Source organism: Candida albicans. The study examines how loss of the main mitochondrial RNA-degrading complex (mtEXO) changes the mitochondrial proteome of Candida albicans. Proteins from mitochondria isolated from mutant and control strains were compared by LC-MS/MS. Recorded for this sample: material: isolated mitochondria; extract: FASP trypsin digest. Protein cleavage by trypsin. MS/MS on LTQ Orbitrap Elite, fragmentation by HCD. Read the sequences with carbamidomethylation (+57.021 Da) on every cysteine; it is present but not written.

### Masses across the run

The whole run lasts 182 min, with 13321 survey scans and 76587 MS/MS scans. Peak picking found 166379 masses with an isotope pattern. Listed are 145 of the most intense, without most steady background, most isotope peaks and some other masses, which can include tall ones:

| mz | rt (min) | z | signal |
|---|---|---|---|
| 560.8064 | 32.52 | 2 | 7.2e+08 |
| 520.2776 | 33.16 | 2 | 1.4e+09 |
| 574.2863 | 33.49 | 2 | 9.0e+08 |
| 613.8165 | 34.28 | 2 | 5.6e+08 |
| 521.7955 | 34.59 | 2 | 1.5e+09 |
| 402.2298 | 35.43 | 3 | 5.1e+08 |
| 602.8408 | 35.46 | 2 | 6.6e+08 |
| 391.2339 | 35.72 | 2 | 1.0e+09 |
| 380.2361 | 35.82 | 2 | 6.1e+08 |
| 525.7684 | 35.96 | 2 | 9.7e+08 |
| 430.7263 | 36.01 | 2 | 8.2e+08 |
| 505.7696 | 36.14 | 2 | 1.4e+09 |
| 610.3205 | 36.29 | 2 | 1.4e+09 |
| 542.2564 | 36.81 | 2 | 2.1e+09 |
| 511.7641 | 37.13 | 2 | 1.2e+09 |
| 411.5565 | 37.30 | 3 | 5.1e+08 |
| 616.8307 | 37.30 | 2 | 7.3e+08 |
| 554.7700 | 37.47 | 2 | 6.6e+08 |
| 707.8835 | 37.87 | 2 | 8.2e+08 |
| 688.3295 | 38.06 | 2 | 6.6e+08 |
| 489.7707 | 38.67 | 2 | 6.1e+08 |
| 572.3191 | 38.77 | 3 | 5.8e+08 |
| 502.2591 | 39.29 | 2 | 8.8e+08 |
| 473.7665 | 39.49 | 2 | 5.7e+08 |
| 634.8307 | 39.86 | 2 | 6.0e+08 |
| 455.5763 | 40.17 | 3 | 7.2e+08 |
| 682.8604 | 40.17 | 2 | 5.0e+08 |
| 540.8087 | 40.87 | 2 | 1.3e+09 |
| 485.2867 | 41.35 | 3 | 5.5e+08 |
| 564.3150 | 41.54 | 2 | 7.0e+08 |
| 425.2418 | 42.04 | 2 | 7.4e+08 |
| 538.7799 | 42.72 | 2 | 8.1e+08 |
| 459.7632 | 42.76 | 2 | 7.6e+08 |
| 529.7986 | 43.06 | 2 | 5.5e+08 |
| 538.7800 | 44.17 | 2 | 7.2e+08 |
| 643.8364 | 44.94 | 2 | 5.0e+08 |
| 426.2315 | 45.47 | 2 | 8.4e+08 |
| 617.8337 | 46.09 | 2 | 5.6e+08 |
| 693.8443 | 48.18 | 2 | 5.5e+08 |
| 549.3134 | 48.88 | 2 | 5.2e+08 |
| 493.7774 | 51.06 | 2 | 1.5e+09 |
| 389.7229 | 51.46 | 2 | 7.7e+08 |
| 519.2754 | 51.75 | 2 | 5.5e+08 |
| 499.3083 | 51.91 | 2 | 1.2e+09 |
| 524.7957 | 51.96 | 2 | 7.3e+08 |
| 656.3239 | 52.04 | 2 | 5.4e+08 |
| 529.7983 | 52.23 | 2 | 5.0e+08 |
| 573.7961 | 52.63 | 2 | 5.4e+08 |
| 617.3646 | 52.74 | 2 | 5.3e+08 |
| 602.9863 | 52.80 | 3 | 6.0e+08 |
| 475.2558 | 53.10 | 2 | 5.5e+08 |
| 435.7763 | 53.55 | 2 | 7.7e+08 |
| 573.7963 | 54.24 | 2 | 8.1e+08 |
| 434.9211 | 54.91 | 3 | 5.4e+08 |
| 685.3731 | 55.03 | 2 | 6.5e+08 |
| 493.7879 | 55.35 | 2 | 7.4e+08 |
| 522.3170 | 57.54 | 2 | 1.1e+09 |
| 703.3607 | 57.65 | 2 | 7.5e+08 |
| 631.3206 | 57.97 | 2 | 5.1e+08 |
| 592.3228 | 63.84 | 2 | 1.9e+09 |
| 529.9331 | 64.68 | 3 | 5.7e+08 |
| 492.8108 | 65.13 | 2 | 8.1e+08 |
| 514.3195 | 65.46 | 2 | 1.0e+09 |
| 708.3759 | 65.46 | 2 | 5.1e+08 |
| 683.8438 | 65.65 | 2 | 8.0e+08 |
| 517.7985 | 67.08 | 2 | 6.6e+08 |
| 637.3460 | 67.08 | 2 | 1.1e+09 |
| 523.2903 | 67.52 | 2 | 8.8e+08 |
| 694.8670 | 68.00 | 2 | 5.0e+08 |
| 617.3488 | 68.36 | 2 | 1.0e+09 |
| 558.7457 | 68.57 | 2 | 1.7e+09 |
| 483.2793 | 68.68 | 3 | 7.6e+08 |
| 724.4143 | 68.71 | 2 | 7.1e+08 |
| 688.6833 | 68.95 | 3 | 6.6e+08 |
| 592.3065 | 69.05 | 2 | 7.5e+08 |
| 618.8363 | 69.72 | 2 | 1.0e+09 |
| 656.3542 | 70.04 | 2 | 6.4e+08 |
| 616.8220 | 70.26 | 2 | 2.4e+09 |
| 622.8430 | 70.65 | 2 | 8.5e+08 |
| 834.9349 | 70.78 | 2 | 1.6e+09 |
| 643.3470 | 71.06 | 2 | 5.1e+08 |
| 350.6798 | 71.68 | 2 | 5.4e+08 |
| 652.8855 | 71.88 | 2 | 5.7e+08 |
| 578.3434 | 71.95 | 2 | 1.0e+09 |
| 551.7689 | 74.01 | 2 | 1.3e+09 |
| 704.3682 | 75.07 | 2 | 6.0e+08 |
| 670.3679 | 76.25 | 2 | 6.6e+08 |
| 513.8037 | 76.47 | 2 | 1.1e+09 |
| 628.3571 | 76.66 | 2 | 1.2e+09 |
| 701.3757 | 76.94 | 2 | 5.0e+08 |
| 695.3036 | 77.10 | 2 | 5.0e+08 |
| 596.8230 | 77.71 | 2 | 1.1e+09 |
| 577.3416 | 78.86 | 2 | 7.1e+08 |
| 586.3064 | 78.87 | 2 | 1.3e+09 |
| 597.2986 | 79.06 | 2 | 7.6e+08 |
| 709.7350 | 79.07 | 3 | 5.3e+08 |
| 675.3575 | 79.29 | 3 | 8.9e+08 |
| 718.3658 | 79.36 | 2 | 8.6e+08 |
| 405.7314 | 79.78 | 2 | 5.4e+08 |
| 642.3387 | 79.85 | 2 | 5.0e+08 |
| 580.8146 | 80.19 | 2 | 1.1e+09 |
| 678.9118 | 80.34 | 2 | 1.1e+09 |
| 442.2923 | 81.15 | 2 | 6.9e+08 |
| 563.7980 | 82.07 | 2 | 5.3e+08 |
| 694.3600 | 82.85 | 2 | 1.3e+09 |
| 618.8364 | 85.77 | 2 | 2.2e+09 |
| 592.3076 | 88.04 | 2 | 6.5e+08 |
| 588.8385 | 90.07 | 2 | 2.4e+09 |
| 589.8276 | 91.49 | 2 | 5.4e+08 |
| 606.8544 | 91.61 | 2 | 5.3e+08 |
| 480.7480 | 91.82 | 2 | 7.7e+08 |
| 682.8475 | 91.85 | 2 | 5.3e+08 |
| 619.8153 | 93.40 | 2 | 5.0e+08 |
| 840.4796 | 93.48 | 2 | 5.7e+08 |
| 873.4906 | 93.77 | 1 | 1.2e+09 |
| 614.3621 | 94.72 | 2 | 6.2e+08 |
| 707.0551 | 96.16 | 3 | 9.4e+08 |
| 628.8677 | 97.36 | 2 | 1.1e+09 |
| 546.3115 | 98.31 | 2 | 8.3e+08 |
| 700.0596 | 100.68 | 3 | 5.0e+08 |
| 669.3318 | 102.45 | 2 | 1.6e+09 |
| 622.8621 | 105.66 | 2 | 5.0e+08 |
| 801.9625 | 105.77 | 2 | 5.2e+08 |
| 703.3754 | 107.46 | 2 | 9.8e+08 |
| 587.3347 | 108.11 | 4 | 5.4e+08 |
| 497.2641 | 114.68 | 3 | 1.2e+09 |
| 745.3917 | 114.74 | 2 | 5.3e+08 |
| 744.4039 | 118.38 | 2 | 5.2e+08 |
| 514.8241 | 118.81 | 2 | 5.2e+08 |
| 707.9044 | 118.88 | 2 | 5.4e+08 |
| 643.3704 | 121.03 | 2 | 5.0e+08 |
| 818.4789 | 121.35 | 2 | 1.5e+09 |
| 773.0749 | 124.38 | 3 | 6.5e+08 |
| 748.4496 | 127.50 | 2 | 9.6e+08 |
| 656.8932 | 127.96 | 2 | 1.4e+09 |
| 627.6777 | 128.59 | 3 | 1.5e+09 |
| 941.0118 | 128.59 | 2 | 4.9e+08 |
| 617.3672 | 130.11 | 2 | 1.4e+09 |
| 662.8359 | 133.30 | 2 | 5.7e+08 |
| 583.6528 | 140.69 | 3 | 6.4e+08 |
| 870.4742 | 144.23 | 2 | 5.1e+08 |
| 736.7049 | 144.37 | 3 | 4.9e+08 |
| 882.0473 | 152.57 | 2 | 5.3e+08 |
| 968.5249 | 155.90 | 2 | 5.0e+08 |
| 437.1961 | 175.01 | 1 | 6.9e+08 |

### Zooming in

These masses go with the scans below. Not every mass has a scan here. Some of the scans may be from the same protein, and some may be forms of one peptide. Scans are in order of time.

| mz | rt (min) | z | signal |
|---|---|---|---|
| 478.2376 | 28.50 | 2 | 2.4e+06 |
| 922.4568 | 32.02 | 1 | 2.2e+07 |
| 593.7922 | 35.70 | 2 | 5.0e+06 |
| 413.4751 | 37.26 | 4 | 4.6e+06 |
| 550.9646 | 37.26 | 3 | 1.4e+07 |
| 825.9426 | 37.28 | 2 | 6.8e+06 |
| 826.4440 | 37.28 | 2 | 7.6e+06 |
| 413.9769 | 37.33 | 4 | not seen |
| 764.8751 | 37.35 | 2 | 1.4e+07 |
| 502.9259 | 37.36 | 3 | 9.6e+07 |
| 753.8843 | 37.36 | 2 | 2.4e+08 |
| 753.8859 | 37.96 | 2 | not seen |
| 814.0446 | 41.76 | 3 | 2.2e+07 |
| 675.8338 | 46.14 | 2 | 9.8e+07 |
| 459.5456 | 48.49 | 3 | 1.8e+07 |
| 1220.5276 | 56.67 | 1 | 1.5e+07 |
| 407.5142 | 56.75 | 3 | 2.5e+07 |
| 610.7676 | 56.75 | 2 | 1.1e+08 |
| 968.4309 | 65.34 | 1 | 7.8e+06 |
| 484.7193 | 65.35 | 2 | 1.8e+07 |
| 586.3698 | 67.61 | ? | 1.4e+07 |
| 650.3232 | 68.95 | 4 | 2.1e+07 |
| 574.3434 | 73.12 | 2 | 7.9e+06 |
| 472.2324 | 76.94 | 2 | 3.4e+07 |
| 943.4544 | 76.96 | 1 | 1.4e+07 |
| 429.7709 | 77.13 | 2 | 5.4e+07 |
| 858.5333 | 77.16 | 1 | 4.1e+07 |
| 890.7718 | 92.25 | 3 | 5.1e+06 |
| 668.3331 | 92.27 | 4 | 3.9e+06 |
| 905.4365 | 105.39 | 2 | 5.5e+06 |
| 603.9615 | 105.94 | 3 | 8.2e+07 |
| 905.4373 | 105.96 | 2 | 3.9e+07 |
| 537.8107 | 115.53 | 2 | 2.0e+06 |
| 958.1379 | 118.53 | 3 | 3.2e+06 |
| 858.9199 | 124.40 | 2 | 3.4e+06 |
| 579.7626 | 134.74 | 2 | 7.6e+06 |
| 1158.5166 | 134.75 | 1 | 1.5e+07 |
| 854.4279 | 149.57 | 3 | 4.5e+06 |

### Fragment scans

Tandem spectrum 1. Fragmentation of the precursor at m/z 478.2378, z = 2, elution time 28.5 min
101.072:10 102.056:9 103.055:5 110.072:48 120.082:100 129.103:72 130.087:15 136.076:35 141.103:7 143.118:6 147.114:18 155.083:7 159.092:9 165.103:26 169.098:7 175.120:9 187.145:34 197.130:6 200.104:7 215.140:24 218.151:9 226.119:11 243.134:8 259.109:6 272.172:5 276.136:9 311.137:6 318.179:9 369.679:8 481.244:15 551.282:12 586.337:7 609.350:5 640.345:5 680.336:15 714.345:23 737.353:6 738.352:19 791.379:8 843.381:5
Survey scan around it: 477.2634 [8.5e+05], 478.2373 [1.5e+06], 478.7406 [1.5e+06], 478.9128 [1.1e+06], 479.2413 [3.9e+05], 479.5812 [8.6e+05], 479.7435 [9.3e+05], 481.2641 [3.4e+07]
Peaks accounted for:
| m/z | ion |
|---|---|
| 101.072 | imm(Q) |
| 120.082 | imm(F) |
| 129.103 | y1-18 |
| 130.087 | y1-17 |
| 136.076 | imm(Y) |
| 147.114 | y1 |
| 259.109 | b2-17 |
| 276.136 | b2 |
| 318.179 | y3 |
| 481.244 | y4 |
| 680.336 | y6 |
| 791.379 | y7-17 |
Best hit: FQAQYGNK - very likely, 95%

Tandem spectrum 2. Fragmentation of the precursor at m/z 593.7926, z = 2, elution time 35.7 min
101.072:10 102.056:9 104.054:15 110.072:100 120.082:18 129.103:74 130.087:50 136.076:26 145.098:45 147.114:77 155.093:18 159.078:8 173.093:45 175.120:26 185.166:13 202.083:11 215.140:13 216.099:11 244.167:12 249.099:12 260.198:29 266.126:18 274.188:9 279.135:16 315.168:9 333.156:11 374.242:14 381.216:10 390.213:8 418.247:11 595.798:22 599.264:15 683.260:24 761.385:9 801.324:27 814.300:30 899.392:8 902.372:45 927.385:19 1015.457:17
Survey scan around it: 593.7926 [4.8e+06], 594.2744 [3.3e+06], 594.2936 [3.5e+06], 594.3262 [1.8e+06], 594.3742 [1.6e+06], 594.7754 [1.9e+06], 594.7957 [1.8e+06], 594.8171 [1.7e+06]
Peaks accounted for:
| m/z | ion |
|---|---|
| 101.072 | imm(Q) |
| 102.056 | imm(E) |
| 104.054 | imm(M) |
| 110.072 | imm(H) |
| 129.103 | y1-18 |
| 130.087 | y1-17 |
| 147.114 | y1 |
| 249.099 | b2-17 |
| 260.198 | y2 |
| 266.126 | b2 |
| 683.260 | b5 |
| 814.300 | b6 |
| 899.392 | a7 |
| 927.385 | b7 |
Best hit: HQQCEMLIK - near certain, 99%

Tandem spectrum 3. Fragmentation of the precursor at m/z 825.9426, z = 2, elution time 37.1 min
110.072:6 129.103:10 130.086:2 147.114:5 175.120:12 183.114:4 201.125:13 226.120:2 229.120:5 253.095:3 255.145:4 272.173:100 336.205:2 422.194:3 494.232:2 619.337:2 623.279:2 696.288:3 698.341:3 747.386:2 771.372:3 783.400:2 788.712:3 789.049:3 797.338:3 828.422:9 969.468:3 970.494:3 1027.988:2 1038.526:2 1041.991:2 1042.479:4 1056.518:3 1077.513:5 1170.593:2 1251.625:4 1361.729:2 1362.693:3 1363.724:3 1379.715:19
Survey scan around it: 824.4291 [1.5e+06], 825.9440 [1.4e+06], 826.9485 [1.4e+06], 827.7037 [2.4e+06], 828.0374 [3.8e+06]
Peaks accounted for:
| m/z | ion |
|---|---|
| 110.072 | imm(H) |
| 175.120 | y1 |
| 201.125 | internal-ID-28 |
| 226.120 | internal-PQ |
| 229.120 | internal-ID |
| 255.145 | y2-17 |
| 272.173 | y2 |
| 336.205 | b3-18 |
| 619.337 | b5 |
| 747.386 | b6 |
| 1038.526 | b8 |
| 1362.693 | b11-17 |
| 1379.715 | b11 |
Best hit: KPQQHQQYIIDPR - very likely, 90%

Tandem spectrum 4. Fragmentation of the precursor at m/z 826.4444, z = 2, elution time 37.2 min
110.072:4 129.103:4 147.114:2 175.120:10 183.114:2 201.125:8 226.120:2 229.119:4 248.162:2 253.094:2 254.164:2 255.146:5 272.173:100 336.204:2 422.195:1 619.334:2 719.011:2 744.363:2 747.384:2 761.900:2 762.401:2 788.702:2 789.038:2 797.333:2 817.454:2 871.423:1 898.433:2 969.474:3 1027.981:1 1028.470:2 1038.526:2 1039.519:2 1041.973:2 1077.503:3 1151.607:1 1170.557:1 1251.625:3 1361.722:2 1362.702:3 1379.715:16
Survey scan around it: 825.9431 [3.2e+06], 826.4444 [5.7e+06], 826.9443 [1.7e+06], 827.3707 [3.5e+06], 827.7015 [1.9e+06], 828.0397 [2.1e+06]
Peaks accounted for:
| m/z | ion |
|---|---|
| 110.072 | imm(H) |
| 175.120 | y1 |
| 201.125 | internal-ID-28 |
| 226.120 | internal-PQ |
| 229.119 | internal-ID |
| 254.164 | y2-18 |
| 255.146 | y2-17 |
| 272.173 | y2 |
| 336.204 | b3-18 |
| 619.334 | b5 |
| 747.384 | b6 |
| 761.900 | y12^2+ |
| 762.401 | y12^2+ M+1 |
| 1038.526 | b8 |
| 1151.607 | b9 |
| 1361.722 | b11-18 |
| 1362.702 | b11-17 |
| 1379.715 | b11 |
Best hit: KPQQHQQYIIDPR isolated at M+1 - near certain, 99%

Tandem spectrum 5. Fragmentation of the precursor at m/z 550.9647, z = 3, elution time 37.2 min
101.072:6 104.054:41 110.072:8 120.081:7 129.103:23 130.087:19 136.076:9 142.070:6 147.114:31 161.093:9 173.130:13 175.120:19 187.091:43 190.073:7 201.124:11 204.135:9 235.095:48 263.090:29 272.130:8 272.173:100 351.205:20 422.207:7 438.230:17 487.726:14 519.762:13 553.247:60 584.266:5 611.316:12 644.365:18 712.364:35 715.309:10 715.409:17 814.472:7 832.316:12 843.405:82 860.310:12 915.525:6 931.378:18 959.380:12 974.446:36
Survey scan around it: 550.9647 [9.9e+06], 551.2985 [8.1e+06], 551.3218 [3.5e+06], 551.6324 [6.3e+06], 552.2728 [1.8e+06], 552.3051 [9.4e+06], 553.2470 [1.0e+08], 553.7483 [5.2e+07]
Peaks accounted for:
| m/z | ion |
|---|---|
| 101.072 | imm(Q) |
| 110.072 | imm(H) |
| 136.076 | imm(Y) |
| 175.120 | y1 |
| 272.173 | y2 |
| 438.230 | b7^2+ |
| 519.762 | b8^2+ |
Best hit: KPQQHQQYIIDPR - very likely, 90%

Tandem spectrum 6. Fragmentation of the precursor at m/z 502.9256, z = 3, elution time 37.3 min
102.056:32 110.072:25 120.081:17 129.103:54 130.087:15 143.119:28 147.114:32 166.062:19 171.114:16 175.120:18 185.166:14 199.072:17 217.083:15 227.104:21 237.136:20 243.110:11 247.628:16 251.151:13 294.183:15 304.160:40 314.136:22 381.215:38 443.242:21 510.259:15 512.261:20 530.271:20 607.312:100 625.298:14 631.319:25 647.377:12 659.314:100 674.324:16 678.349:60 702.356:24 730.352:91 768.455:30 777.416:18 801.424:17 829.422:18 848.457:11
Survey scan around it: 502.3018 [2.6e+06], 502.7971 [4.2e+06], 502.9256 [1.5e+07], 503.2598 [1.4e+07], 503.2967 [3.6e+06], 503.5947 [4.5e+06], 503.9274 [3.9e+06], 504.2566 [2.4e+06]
Peaks accounted for:
| m/z | ion |
|---|---|
| 102.056 | imm(E) |
| 120.081 | imm(F) |
| 129.103 | y1-18 |
| 130.087 | y1-17 |
| 143.119 | internal-AV-28 |
| 147.114 | y1 |
| 171.114 | internal-AV |
| 199.072 | internal-SE-18 |
| 217.083 | internal-SE |
| 227.104 | internal-PE |
| 294.183 | y2 |
| 304.160 | y5^2+ |
| 314.136 | internal-PES |
| 381.215 | y3 |
| 443.242 | b4 |
| 510.259 | y4 |
| 512.261 | b5-18 |
| 530.271 | b5 |
| 607.312 | y5 |
| 631.319 | a6 |
| 659.314 | b6 |
| 678.349 | y6 |
| 702.356 | a7 |
| 730.352 | b7 |
| 777.416 | y7 |
| 801.424 | a8 |
| 829.422 | b8 |
| 848.457 | y8 |
Best hit: RGQTSEAVAPESFK - near certain, 99%

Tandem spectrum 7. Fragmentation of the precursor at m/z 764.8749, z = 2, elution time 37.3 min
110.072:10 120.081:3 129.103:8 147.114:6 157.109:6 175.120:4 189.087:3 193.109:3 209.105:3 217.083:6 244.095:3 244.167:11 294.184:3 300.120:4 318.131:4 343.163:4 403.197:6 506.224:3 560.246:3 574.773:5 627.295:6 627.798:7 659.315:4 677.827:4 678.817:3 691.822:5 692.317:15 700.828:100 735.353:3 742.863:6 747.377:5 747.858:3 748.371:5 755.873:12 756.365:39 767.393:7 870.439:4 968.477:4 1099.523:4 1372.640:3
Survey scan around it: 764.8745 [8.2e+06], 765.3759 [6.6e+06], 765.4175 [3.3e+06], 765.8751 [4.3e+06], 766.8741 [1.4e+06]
Peaks accounted for:
| m/z | ion |
|---|---|
| 120.081 | imm(F) |
| 129.103 | y1-18 |
| 147.114 | y1 |
| 294.184 | y2 |
| 300.120 | internal-TSE-18 |
| 318.131 | internal-TSE |
| 574.773 | b11^2+ |
| 659.315 | b6 |
| 677.827 | y13-18^2+ |
| 691.822 | b13^2+ |
| 755.873 | precursor-18^2+ |
| 756.365 | precursor-17^2+ |
| 870.439 | y8 |
| 1372.640 | y13 |
Best hit: RGQTSEAVAPESFK plus a sodium ion in place of a proton (+21.982 Da), site not determined - toss-up, 40%

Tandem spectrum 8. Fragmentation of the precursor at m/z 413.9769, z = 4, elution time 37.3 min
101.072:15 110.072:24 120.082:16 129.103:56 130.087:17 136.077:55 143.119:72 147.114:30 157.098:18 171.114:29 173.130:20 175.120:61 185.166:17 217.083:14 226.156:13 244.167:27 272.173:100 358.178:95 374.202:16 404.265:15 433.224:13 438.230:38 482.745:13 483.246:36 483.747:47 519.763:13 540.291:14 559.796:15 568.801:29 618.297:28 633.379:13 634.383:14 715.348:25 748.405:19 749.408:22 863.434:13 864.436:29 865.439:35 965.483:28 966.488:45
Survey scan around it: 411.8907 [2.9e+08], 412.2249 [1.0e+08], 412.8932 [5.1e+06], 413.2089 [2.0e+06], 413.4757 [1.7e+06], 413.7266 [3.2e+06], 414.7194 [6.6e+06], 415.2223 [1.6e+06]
Peaks accounted for:
| m/z | ion |
|---|---|
| 101.072 | imm(Q) |
| 110.072 | imm(H) |
| 136.077 | imm(Y) |
| 175.120 | y1 |
| 226.156 | b2 |
| 272.173 | y2 |
| 374.202 | b6^2+ |
| 433.224 | y10^3+ |
| 438.230 | b7^2+ |
| 519.763 | b8^2+ |
Best hit: KPQQHQQYIIDPR isolated at M+2 - near certain, 99%

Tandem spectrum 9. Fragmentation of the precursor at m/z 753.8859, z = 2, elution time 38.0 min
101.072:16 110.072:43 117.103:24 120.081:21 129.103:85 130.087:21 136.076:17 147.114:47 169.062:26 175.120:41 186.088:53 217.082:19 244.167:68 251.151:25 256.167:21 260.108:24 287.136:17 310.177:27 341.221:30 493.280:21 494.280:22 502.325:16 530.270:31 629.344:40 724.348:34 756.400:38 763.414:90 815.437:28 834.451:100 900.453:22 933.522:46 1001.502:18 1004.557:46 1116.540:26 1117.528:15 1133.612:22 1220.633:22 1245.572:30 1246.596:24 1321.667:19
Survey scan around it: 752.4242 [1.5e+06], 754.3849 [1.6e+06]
Peaks accounted for: none made
Best hit: no confident match

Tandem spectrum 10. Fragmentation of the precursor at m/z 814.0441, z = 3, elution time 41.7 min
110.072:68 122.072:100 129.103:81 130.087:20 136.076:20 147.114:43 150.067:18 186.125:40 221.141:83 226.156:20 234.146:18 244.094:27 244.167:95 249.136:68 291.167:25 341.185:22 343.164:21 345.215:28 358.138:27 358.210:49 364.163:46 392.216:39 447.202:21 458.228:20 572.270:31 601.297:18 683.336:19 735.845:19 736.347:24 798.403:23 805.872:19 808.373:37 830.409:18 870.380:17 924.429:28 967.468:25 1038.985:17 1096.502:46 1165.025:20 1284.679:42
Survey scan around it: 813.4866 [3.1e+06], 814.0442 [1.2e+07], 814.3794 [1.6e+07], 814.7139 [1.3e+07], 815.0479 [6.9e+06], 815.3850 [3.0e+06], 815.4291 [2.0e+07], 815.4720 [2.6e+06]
Peaks accounted for: none made
Best hit: unassigned

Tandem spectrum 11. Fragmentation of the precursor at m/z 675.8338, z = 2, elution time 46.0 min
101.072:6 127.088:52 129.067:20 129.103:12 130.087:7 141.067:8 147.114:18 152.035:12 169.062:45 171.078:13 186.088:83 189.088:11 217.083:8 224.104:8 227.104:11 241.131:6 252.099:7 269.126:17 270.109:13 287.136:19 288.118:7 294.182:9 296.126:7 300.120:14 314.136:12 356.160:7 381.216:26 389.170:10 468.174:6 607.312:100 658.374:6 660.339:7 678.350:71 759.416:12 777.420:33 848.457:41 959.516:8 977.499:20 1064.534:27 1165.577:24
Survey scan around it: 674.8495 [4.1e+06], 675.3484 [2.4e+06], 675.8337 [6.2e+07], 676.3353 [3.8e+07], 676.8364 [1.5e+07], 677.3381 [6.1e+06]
Compared with scan 6, the neutral mass is about 156.10 Da lighter. Recurring here: that scan's y1, y2, y3, y5, y6, y7 and y8. Moved by the same mass: that scan's b4 to 287.136 (b3 here).
Peaks accounted for:
| m/z | ion |
|---|---|
| 101.072 | imm(Q) |
| 129.103 | y1-18 |
| 130.087 | y1-17 |
| 147.114 | y1 |
| 169.062 | b2-17 |
| 171.078 | internal-TS-18 |
| 186.088 | b2 |
| 189.088 | internal-TS |
| 217.083 | internal-SE |
| 227.104 | internal-PE |
| 269.126 | b3-18 |
| 270.109 | b3-17 |
| 287.136 | b3 |
| 294.182 | y2 |
| 296.126 | internal-PES-18 |
| 314.136 | internal-PES |
| 356.160 | b4-18 |
| 381.216 | y3 |
| 389.170 | internal-TSEA |
| 607.312 | y5 |
| 660.339 | y6-18 |
| 678.350 | y6 |
| 759.416 | y7-18 |
| 777.420 | y7 |
| 848.457 | y8 |
| 977.499 | y9 |
| 1064.534 | y10 |
| 1165.577 | y11 |
Best hit: GQTSEAVAPESFK - near certain, 99%

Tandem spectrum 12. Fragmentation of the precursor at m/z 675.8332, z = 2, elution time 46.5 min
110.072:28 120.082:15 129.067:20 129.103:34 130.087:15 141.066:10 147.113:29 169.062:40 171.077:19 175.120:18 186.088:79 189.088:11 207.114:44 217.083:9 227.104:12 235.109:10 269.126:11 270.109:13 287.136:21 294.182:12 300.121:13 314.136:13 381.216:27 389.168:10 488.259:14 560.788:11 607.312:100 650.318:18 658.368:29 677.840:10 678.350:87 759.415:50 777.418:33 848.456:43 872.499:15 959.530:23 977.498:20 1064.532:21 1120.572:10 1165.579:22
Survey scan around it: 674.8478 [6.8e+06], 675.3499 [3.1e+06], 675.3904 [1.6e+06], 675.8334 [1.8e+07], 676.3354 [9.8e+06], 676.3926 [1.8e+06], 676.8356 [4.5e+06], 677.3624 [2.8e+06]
The same precursor as scan 11. Recurring here: scan 11's y3, y5, y6, y7, y8, y9, y10 and y11.
Peaks accounted for:
| m/z | ion |
|---|---|
| 120.082 | imm(F) |
| 129.103 | y1-18 |
| 130.087 | y1-17 |
| 147.113 | y1 |
| 169.062 | b2-17 |
| 171.077 | internal-TS-18 |
| 186.088 | b2 |
| 189.088 | internal-TS |
| 207.114 | internal-SF-28 |
| 217.083 | internal-SE |
| 227.104 | internal-PE |
| 235.109 | internal-SF |
| 269.126 | b3-18 |
| 270.109 | b3-17 |
| 287.136 | b3 |
| 294.182 | y2 |
| 314.136 | internal-PES |
| 381.216 | y3 |
| 389.168 | internal-TSEA |
| 607.312 | y5 |
| 678.350 | y6 |
| 759.415 | y7-18 |
| 777.418 | y7 |
| 848.456 | y8 |
| 977.498 | y9 |
| 1064.532 | y10 |
| 1165.579 | y11 |
Best hit: GQTSEAVAPESFK - near certain, 99%
Likely interfering peptide: GGSSTSITGIANQR [z=2] - y1 175.120, y4 488.259, y6 658.368, y8 872.499, y9 959.530

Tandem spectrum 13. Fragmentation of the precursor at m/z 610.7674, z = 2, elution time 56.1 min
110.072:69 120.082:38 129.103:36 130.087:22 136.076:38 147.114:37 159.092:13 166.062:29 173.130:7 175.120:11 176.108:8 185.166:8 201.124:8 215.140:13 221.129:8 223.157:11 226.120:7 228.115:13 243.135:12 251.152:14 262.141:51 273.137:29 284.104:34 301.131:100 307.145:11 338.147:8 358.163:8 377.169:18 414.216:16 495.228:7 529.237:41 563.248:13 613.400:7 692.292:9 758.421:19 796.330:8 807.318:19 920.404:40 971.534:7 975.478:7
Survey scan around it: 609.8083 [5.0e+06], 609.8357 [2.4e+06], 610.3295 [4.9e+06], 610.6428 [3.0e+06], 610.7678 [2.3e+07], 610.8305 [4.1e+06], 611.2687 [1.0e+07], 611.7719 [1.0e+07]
Peaks accounted for:
| m/z | ion |
|---|---|
| 110.072 | imm(H) |
| 129.103 | y1-18 |
| 130.087 | y1-17 |
| 136.076 | imm(Y) |
| 147.114 | y1 |
| 159.092 | imm(W) |
| 223.157 | internal-HL-28 |
| 251.152 | internal-HL |
| 262.141 | y2 |
| 273.137 | a2 |
| 301.131 | b2 |
| 358.163 | internal-LDE |
| 377.169 | y3 |
| 414.216 | b3 |
| 563.248 | y4 |
| 692.292 | y5 |
| 807.318 | y6 |
| 920.404 | y7 |
Best hit: YHLDEWDDK - near certain, 99%

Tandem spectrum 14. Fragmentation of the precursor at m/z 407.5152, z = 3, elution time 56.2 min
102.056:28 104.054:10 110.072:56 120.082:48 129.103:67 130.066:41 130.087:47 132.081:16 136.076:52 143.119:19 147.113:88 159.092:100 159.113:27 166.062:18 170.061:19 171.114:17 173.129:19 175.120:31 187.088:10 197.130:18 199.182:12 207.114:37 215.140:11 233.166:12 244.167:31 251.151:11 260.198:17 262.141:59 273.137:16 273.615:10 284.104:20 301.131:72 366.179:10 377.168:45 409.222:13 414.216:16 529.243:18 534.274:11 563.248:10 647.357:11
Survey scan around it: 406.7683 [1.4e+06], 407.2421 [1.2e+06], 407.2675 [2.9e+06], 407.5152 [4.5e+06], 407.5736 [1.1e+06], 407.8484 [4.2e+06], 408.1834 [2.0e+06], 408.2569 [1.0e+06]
The same neutral mass as scan 13, at another charge and at about the same time. Recurring here: that scan's b2, b3, y1, y2, y3 and y4.
Peaks accounted for:
| m/z | ion |
|---|---|
| 102.056 | imm(E) |
| 110.072 | imm(H) |
| 129.103 | y1-18 |
| 130.087 | y1-17 |
| 136.076 | imm(Y) |
| 147.113 | y1 |
| 159.092 | imm(W) |
| 251.151 | internal-HL |
| 262.141 | y2 |
| 273.137 | a2 |
| 273.615 | y4-17^2+ |
| 301.131 | b2 |
| 366.179 | internal-HLD |
| 377.168 | y3 |
| 414.216 | b3 |
| 529.243 | b4 |
| 563.248 | y4 |
Best hit: YHLDEWDDK - near certain, 99%

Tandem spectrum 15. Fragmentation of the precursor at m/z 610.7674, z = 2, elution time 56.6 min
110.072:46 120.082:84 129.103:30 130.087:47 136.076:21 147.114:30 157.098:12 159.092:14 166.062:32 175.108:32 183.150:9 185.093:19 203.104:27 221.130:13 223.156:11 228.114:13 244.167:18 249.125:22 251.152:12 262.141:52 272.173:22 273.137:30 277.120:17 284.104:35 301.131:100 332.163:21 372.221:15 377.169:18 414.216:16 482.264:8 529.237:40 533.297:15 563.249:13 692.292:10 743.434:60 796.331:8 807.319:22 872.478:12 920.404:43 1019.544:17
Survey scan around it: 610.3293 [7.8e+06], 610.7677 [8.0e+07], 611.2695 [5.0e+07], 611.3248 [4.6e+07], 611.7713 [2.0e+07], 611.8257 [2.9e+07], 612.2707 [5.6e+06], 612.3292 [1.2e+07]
Same precursor as scan 13. Shared peaks include scan 13's b3, y1, y2, y3, y4, y5, y6 and y7.
Peaks accounted for:
| m/z | ion |
|---|---|
| 110.072 | imm(H) |
| 129.103 | y1-18 |
| 130.087 | y1-17 |
| 136.076 | imm(Y) |
| 147.114 | y1 |
| 159.092 | imm(W) |
| 223.156 | internal-HL-28 |
| 251.152 | internal-HL |
| 262.141 | y2 |
| 273.137 | a2 |
| 301.131 | b2 |
| 377.169 | y3 |
| 414.216 | b3 |
| 563.249 | y4 |
| 692.292 | y5 |
| 807.319 | y6 |
| 920.404 | y7 |
Best hit: YHLDEWDDK - near certain, 99%
Likely interfering peptide: TTFEPISTTPK [z=2] - b2 203.104, y2 244.167, y5 533.297, y7 743.434, y8 872.478, y9 1019.544

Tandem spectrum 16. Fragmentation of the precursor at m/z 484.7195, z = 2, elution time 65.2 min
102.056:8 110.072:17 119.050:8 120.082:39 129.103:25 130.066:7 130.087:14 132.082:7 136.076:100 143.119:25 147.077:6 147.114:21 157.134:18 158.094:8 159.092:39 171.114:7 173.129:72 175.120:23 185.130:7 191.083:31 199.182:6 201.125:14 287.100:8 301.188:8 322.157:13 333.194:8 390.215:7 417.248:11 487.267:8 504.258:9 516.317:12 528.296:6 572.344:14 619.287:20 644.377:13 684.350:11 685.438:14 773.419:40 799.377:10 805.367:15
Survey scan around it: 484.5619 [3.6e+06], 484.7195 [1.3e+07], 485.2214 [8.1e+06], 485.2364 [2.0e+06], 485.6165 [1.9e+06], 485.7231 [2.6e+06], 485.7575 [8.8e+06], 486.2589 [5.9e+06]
Peaks accounted for:
| m/z | ion |
|---|---|
| 129.103 | y1-18 |
| 130.087 | y1-17 |
| 136.076 | imm(Y) |
| 147.114 | y1 |
| 159.092 | imm(W) |
| 287.100 | internal-DNG |
| 322.157 | a2 |
| 333.194 | y2 |
| 390.215 | y3 |
| 504.258 | y4 |
| 619.287 | y5 |
| 805.367 | y6 |
Best hit: YWDNGWK - near certain, 99%

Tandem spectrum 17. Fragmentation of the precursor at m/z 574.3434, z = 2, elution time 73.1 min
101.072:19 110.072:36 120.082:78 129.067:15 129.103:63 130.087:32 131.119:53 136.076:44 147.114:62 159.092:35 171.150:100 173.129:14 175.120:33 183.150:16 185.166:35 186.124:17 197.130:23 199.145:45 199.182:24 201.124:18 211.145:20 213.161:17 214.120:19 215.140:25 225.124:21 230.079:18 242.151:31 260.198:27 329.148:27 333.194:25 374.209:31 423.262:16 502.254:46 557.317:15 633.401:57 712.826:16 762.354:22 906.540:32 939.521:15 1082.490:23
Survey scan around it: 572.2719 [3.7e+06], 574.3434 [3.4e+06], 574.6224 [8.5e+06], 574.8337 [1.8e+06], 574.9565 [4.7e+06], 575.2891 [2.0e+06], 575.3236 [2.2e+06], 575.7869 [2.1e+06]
Peaks accounted for:
| m/z | ion |
|---|---|
| 101.072 | imm(Q) |
| 129.103 | y1-18 |
| 130.087 | y1-17 |
| 136.076 | imm(Y) |
| 147.114 | y1 |
| 225.124 | b2-17 |
| 242.151 | b2 |
| 260.198 | y2 |
| 374.209 | internal-PLY |
| 423.262 | y3 |
| 633.401 | y5 |
| 906.540 | y8 |
Best hit: IQSSVPLYIK - near certain, 99%

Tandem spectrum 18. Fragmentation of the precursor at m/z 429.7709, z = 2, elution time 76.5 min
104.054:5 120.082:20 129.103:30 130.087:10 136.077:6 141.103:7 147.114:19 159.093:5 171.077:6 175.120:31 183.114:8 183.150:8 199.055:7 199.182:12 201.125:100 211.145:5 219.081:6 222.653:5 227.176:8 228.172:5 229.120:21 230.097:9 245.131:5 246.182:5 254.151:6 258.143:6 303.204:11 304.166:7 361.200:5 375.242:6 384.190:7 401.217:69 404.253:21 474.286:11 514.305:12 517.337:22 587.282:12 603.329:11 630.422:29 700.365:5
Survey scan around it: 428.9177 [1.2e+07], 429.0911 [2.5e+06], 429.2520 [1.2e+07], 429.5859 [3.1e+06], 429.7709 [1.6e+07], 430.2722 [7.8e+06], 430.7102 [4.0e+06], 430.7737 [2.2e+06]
Peaks accounted for:
| m/z | ion |
|---|---|
| 129.103 | y1-18 |
| 130.087 | y1-17 |
| 147.114 | y1 |
| 199.182 | internal-LL-28 |
| 201.125 | a2 |
| 227.176 | internal-LL |
| 228.172 | y2-18 |
| 229.120 | b2 |
| 246.182 | y2 |
| 303.204 | y3 |
| 404.253 | y4 |
| 517.337 | y5 |
| 630.422 | y6 |
Best hit: DLLLTGVK - near certain, 99%

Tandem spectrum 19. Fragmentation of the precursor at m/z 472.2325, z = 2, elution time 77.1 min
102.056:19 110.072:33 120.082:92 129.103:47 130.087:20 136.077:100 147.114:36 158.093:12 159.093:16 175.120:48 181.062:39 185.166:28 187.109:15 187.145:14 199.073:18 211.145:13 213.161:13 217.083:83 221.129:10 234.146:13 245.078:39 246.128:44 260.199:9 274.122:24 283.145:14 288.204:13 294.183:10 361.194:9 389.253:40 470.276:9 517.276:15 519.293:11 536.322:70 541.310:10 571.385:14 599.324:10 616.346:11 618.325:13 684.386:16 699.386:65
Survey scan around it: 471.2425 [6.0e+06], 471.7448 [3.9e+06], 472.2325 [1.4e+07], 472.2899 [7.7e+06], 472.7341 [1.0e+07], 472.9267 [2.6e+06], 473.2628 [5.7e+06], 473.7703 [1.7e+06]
Peaks accounted for:
| m/z | ion |
|---|---|
| 102.056 | imm(E) |
| 120.082 | imm(F) |
| 136.077 | imm(Y) |
| 158.093 | y1-17 |
| 175.120 | y1 |
| 217.083 | a2 |
| 245.078 | b2 |
| 288.204 | y2 |
| 389.253 | y3 |
| 519.293 | y4-17 |
| 536.322 | y4 |
| 699.386 | y5 |
Best hit: DEYFTLR - near certain, 99%

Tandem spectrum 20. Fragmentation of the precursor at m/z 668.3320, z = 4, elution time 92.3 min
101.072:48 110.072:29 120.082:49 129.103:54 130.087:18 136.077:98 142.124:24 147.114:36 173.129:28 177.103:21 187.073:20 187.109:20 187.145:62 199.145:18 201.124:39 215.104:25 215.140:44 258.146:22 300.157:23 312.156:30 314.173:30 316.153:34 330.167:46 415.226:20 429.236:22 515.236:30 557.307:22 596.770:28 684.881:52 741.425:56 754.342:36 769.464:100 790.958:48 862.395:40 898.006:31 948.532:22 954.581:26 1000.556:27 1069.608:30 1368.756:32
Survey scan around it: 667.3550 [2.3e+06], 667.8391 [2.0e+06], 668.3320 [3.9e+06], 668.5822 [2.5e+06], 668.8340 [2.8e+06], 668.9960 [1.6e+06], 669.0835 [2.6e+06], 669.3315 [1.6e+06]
Peaks accounted for:
| m/z | ion |
|---|---|
| 101.072 | imm(Q) |
| 110.072 | imm(H) |
| 129.103 | y1-18 |
| 130.087 | y1-17 |
| 136.077 | imm(Y) |
| 147.114 | y1 |
| 187.145 | y3^2+ |
| 316.153 | internal-LSD |
| 515.236 | b8^2+ |
| 596.770 | b9^2+ |
| 741.425 | y6-18 |
| 754.342 | b12^2+ |
Best hit: HQQQHNQQYLSDYLQEEQILK - very likely, 90%

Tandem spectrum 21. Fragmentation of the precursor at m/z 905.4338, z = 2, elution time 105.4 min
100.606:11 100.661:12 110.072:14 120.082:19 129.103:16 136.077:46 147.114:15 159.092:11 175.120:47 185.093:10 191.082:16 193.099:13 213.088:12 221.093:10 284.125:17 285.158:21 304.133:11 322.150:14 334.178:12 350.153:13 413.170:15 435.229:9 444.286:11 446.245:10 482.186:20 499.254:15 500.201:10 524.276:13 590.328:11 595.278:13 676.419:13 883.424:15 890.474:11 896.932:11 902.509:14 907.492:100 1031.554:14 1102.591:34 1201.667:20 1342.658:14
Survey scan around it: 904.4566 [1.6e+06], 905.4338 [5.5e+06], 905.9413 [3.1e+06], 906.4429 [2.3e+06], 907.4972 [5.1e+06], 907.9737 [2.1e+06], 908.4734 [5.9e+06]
Peaks accounted for:
| m/z | ion |
|---|---|
| 120.082 | imm(F) |
| 136.077 | imm(Y) |
| 159.092 | imm(W) |
| 175.120 | y1 |
| 322.150 | a2 |
| 350.153 | b2 |
| 896.932 | precursor-17^2+ |
| 1342.658 | y10-17 |
Best hit: YWTPYRDEYFTLR - toss-up, 60%

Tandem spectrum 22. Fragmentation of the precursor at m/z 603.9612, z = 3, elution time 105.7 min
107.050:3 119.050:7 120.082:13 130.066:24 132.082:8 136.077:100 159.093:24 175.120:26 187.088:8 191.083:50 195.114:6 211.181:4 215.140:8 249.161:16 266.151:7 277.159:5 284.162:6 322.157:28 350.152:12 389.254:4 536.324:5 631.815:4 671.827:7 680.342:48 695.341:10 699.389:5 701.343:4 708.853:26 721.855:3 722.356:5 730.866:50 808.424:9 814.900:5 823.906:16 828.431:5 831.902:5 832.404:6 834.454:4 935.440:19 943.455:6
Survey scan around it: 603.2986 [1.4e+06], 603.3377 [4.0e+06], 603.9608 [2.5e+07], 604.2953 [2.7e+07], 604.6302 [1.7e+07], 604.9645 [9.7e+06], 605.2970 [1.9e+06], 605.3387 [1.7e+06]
Compared with scan 19, this peptide measures about 866.41 Da heavier. Shared peaks include scan 19's y1, y3, y4 and y5.
Peaks accounted for:
| m/z | ion |
|---|---|
| 120.082 | imm(F) |
| 136.077 | imm(Y) |
| 159.093 | imm(W) |
| 175.120 | y1 |
| 215.140 | internal-TL |
| 322.157 | a2 |
| 350.152 | b2 |
| 389.254 | y3 |
| 536.324 | y4 |
| 631.815 | y9^2+ |
| 671.827 | y10-17^2+ |
| 680.342 | y10^2+ |
| 699.389 | y5 |
| 721.855 | y11-18^2+ |
| 722.356 | y11-17^2+ |
| 730.866 | y11^2+ |
| 814.900 | y12-18^2+ |
| 823.906 | y12^2+ |
| 828.431 | y6 |
| 943.455 | y7 |
Best hit: YWTPYRDEYFTLR - near certain, 99%

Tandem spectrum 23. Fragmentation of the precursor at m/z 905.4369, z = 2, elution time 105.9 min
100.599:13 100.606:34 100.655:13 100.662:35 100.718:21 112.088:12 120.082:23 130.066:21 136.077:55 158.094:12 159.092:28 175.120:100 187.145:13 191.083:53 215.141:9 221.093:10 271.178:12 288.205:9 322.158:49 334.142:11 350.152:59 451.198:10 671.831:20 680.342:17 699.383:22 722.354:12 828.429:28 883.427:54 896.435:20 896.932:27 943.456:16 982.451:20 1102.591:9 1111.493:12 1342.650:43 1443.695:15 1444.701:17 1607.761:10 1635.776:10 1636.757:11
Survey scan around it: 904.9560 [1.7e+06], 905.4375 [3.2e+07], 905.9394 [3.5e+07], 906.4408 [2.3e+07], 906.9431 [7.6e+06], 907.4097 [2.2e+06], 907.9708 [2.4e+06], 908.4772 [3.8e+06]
Same neutral mass as scan 22, in a different charge state and at about the same time. Recurring here: scan 22's b2, y1, y5, y6, y7 and y10^2+.
Peaks accounted for:
| m/z | ion |
|---|---|
| 112.088 | imm(R-17) |
| 120.082 | imm(F) |
| 136.077 | imm(Y) |
| 158.094 | y1-17 |
| 159.092 | imm(W) |
| 175.120 | y1 |
| 187.145 | internal-TL-28 |
| 215.141 | internal-TL |
| 271.178 | y2-17 |
| 288.205 | y2 |
| 322.158 | a2 |
| 350.152 | b2 |
| 451.198 | b3 |
| 671.831 | y10-17^2+ |
| 680.342 | y10^2+ |
| 699.383 | y5 |
| 722.354 | y11-17^2+ |
| 828.429 | y6 |
| 896.435 | precursor-18^2+ |
| 896.932 | precursor-17^2+ |
| 943.456 | y7 |
| 982.451 | b7 |
| 1111.493 | b8 |
| 1342.650 | y10-17 |
| 1443.695 | y11-17 |
| 1444.701 | y11-17 M+1 |
Best hit: YWTPYRDEYFTLR - near certain, 99%

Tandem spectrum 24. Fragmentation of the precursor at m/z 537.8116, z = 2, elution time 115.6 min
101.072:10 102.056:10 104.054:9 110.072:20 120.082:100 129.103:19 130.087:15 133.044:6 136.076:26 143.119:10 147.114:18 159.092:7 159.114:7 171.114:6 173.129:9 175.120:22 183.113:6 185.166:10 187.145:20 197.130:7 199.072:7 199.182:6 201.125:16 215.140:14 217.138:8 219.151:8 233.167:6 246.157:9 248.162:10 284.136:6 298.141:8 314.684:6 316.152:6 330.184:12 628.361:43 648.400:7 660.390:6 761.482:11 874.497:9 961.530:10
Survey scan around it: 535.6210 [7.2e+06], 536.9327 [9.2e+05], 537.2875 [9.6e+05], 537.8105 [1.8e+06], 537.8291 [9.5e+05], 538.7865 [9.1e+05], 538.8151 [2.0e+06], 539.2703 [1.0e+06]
Peaks accounted for:
| m/z | ion |
|---|---|
| 120.082 | imm(F) |
| 143.119 | internal-VA-28 |
| 159.092 | imm(W) |
| 171.114 | internal-VA |
| 173.129 | a2 |
| 175.120 | y1 |
| 183.113 | b2-18 |
| 197.130 | internal-VP |
| 201.125 | b2 |
| 246.157 | y2 |
| 314.684 | y5^2+ |
| 330.184 | b3-18 |
| 628.361 | y5 |
| 874.497 | y7 |
| 961.530 | y8 |
Best hit: ISFVPWVAR - near certain, 99%

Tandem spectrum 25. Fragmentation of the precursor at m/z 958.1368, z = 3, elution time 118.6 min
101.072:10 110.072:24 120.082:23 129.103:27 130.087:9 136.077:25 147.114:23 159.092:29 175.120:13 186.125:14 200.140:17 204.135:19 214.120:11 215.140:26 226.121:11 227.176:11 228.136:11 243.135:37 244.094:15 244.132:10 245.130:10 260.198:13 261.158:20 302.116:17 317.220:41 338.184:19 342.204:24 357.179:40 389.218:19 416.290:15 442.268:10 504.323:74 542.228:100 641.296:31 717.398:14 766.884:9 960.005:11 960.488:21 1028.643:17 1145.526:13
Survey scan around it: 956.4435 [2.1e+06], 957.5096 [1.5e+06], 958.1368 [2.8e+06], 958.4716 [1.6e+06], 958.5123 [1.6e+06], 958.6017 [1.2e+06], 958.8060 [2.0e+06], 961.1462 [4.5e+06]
Peaks accounted for:
| m/z | ion |
|---|---|
| 101.072 | imm(Q) |
| 110.072 | imm(H) |
| 120.082 | imm(F) |
| 129.103 | y1-18 |
| 130.087 | y1-17 |
| 147.114 | y1 |
| 215.140 | a2 |
| 243.135 | b2 |
| 244.132 | y2-17 |
| 261.158 | y2 |
| 357.179 | b3 |
| 389.218 | y4 |
| 1145.526 | y20^2+ |
Best hit: IENILFNNNSNIQHDDNDLFLGANK - very likely, 90%

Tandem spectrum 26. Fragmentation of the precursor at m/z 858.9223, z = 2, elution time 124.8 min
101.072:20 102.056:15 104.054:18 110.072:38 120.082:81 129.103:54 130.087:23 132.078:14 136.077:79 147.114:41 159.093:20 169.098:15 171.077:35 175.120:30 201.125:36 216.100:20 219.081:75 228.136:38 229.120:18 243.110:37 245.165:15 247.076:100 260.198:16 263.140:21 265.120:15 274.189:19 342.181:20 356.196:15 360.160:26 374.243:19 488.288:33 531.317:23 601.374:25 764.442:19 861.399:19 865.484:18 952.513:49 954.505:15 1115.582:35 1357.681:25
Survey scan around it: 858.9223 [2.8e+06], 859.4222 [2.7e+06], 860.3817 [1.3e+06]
Peaks accounted for:
| m/z | ion |
|---|---|
| 101.072 | imm(Q) |
| 104.054 | imm(M) |
| 129.103 | y1-18 |
| 130.087 | y1-17 |
| 136.077 | imm(Y) |
| 147.114 | y1 |
| 219.081 | a2 |
| 228.136 | internal-IN |
| 243.110 | internal-NQ |
| 247.076 | b2 |
| 260.198 | y2 |
| 265.120 | internal-TY |
| 342.181 | internal-LNN |
| 356.196 | internal-INQ |
| 360.160 | b3 |
| 374.243 | y3 |
| 488.288 | y4 |
| 601.374 | y5 |
| 764.442 | y6 |
| 865.484 | y7 |
| 952.513 | y8 |
| 1115.582 | y9 |
| 1357.681 | y11 |
Best hit: DMINQYSTYLNNLK - near certain, 99%

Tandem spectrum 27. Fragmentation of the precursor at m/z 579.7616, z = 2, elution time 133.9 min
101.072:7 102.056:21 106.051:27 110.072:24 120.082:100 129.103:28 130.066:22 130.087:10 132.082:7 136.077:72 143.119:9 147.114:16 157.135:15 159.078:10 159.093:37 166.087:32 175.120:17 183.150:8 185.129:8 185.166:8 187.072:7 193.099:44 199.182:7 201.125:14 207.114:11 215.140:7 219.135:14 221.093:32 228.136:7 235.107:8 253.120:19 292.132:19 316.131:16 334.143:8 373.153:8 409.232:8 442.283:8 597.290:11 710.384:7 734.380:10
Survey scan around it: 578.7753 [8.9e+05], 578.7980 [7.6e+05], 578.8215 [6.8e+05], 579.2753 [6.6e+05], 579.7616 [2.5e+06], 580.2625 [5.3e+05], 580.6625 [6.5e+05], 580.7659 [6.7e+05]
Peaks accounted for:
| m/z | ion |
|---|---|
| 102.056 | imm(E) |
| 106.051 | y1 |
| 120.082 | imm(F) |
| 136.077 | imm(Y) |
| 159.078 | internal-GE-28 |
| 159.093 | imm(W) |
| 187.072 | internal-GE |
| 193.099 | a2 |
| 201.125 | y2-18 |
| 207.114 | internal-YA-28 |
| 219.135 | y2 |
| 221.093 | b2 |
| 235.107 | internal-YA |
| 292.132 | b3 |
| 316.131 | internal-EW |
| 334.143 | internal-FGE |
| 373.153 | internal-GEW |
Best hit: GYAFGEWELS - very likely, 90%

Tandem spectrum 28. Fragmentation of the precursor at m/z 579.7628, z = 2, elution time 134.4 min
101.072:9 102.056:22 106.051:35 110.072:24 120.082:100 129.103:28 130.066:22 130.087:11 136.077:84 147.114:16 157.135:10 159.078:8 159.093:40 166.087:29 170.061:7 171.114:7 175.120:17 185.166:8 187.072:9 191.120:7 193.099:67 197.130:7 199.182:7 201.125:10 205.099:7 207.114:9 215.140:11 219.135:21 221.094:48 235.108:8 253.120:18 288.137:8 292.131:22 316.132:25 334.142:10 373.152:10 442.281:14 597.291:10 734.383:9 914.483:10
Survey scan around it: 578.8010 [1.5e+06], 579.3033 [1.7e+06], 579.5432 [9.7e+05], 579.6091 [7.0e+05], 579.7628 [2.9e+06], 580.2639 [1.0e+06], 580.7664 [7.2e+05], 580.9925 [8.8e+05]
Same precursor as scan 27. Shared peaks include scan 27's b2, b3, y1 and y2.
Peaks accounted for:
| m/z | ion |
|---|---|
| 102.056 | imm(E) |
| 106.051 | y1 |
| 120.082 | imm(F) |
| 136.077 | imm(Y) |
| 159.078 | internal-GE-28 |
| 159.093 | imm(W) |
| 187.072 | internal-GE |
| 193.099 | a2 |
| 201.125 | y2-18 |
| 205.099 | internal-FG |
| 207.114 | internal-YA-28 |
| 219.135 | y2 |
| 221.094 | b2 |
| 235.108 | internal-YA |
| 292.131 | b3 |
| 316.132 | internal-EW |
| 334.142 | internal-FGE |
| 373.152 | internal-GEW |
Best hit: GYAFGEWELS - very likely, 90%

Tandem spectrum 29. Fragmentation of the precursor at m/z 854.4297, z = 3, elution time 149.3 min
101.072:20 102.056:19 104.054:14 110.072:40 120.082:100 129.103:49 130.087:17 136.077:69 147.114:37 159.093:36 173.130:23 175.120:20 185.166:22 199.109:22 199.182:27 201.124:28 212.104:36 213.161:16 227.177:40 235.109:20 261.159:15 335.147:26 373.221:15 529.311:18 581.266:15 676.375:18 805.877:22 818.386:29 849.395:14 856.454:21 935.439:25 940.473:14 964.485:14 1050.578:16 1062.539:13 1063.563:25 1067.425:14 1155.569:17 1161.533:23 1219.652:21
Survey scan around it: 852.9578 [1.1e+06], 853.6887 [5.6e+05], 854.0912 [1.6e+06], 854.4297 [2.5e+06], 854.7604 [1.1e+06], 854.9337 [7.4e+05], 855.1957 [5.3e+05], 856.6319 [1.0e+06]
Peaks accounted for:
| m/z | ion |
|---|---|
| 102.056 | imm(E) |
| 104.054 | imm(M) |
| 129.103 | y1-18 |
| 130.087 | y1-17 |
| 147.114 | y1 |
| 199.182 | a2 |
| 227.177 | b2 |
| 581.266 | y11^2+ |
| 935.439 | y9 |
| 1161.533 | y11 |
Best hit: ILLSVMSMLAEPNPESGANIDACK isolated at M+1 - toss-up, 45% or LVTTTKMSTDYTNWSKEDLISK - long shot, 10%
More than one peptide fits the precursor and some of the fragments.

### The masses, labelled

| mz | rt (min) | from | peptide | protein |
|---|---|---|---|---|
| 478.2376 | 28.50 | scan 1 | FQAQYGNK | AIM23 |
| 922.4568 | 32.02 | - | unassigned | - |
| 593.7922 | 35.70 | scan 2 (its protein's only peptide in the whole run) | HQQCEMLIK | 3'-5'-exodeoxyribonuclease (A0A1D8PS00) (rests on one peptide) |
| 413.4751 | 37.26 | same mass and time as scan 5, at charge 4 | KPQQHQQYIIDPR | AIM23 |
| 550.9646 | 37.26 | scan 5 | KPQQHQQYIIDPR | AIM23 |
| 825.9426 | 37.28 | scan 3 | KPQQHQQYIIDPR | AIM23 |
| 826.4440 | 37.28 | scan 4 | KPQQHQQYIIDPR isolated at M+1 | AIM23 |
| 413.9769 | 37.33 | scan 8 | KPQQHQQYIIDPR isolated at M+2 | AIM23 |
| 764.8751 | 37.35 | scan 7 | RGQTSEAVAPESFK and a sodium ion in place of a proton (+21.982 Da), position not fixed by the fragments (only a guess) | NADH dehydrogenase [ubiquinone] 1 alpha subcomplex subunit 1 (Q59T30), if the peptide is right |
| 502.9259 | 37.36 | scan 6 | RGQTSEAVAPESFK | NADH dehydrogenase [ubiquinone] 1 alpha subcomplex subunit 1 (Q59T30) |
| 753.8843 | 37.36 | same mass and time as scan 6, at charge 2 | RGQTSEAVAPESFK | NADH dehydrogenase [ubiquinone] 1 alpha subcomplex subunit 1 (Q59T30) |
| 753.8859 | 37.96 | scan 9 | unassigned | - |
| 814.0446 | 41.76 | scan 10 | unassigned | - |
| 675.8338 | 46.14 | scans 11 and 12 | GQTSEAVAPESFK | NADH dehydrogenase [ubiquinone] 1 alpha subcomplex subunit 1 (Q59T30) |
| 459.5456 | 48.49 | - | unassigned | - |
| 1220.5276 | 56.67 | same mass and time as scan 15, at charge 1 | YHLDEWDDK | NADH dehydrogenase [ubiquinone] 1 alpha subcomplex subunit 1 (Q59T30) |
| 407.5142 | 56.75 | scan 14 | YHLDEWDDK | NADH dehydrogenase [ubiquinone] 1 alpha subcomplex subunit 1 (Q59T30) |
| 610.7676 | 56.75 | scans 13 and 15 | YHLDEWDDK | NADH dehydrogenase [ubiquinone] 1 alpha subcomplex subunit 1 (Q59T30) |
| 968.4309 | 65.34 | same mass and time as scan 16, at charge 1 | YWDNGWK | NADH dehydrogenase [ubiquinone] 1 alpha subcomplex subunit 1 (Q59T30) |
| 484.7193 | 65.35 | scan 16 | YWDNGWK | NADH dehydrogenase [ubiquinone] 1 alpha subcomplex subunit 1 (Q59T30) |
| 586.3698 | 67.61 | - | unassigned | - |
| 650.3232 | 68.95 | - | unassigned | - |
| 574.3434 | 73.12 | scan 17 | IQSSVPLYIK | Uncharacterized protein (Q5AD30) |
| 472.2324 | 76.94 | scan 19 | DEYFTLR | NADH dehydrogenase [ubiquinone] 1 alpha subcomplex subunit 1 (Q59T30) |
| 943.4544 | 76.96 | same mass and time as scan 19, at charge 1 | DEYFTLR | NADH dehydrogenase [ubiquinone] 1 alpha subcomplex subunit 1 (Q59T30) |
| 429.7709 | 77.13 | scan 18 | DLLLTGVK | NADH dehydrogenase [ubiquinone] 1 alpha subcomplex subunit 1 (Q59T30) |
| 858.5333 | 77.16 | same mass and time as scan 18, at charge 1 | DLLLTGVK | NADH dehydrogenase [ubiquinone] 1 alpha subcomplex subunit 1 (Q59T30) |
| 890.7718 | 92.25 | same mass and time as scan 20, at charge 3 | HQQQHNQQYLSDYLQEEQILK | Uncharacterized protein (Q5AD30) |
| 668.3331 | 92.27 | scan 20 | HQQQHNQQYLSDYLQEEQILK | Uncharacterized protein (Q5AD30) |
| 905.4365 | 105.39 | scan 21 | YWTPYRDEYFTLR (uncertain) | NADH dehydrogenase [ubiquinone] 1 alpha subcomplex subunit 1 (Q59T30), if the peptide is right |
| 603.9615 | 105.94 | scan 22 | YWTPYRDEYFTLR | NADH dehydrogenase [ubiquinone] 1 alpha subcomplex subunit 1 (Q59T30) |
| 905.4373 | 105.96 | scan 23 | YWTPYRDEYFTLR | NADH dehydrogenase [ubiquinone] 1 alpha subcomplex subunit 1 (Q59T30) |
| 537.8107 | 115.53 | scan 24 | ISFVPWVAR | TUB4 |
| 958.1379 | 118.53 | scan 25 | IENILFNNNSNIQHDDNDLFLGANK | TUB4 |
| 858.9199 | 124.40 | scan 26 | DMINQYSTYLNNLK | AIM23 |
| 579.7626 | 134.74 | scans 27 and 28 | GYAFGEWELS | NADH dehydrogenase [ubiquinone] 1 alpha subcomplex subunit 1 (Q59T30) |
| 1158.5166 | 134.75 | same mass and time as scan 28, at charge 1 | GYAFGEWELS | NADH dehydrogenase [ubiquinone] 1 alpha subcomplex subunit 1 (Q59T30) |
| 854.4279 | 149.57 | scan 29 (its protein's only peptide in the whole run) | ILLSVMSMLAEPNPESGANIDACK isolated at M+1 (only a guess) | UBC7, if the peptide is right (rests on one peptide) |

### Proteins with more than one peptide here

- Scans 1, 3, 4, 5, 8 and 26: 3 peptides of Altered inheritance of mitochondria protein 23, mitochondrial (AIM23, Q59YU1). These scans cover residues 31-38, 86-98 and 191-204 of its 429 residues.
- Scans 6, 11, 12, 13, 14, 15, 16, 18, 19, 22, 23, 27 and 28: 8 peptides of NADH dehydrogenase [ubiquinone] 1 alpha subcomplex subunit 1 (CAALFM_C205760CA, Q59T30). These scans cover residues 30-36, 40-48, 53-74, 83-95 and 101-110 of its 110 residues. Scans 7 and 21 may belong here too.
- Scans 17 and 20: 2 peptides of Uncharacterized protein (CAALFM_C200870WA, Q5AD30). These scans cover residues 26-46 and 142-151 of its 152 residues.
- Scans 24 and 25: 2 peptides of Tubulin gamma chain (TUB4, O93807). These scans cover residues 241-265 and 372-380 of its 502 residues.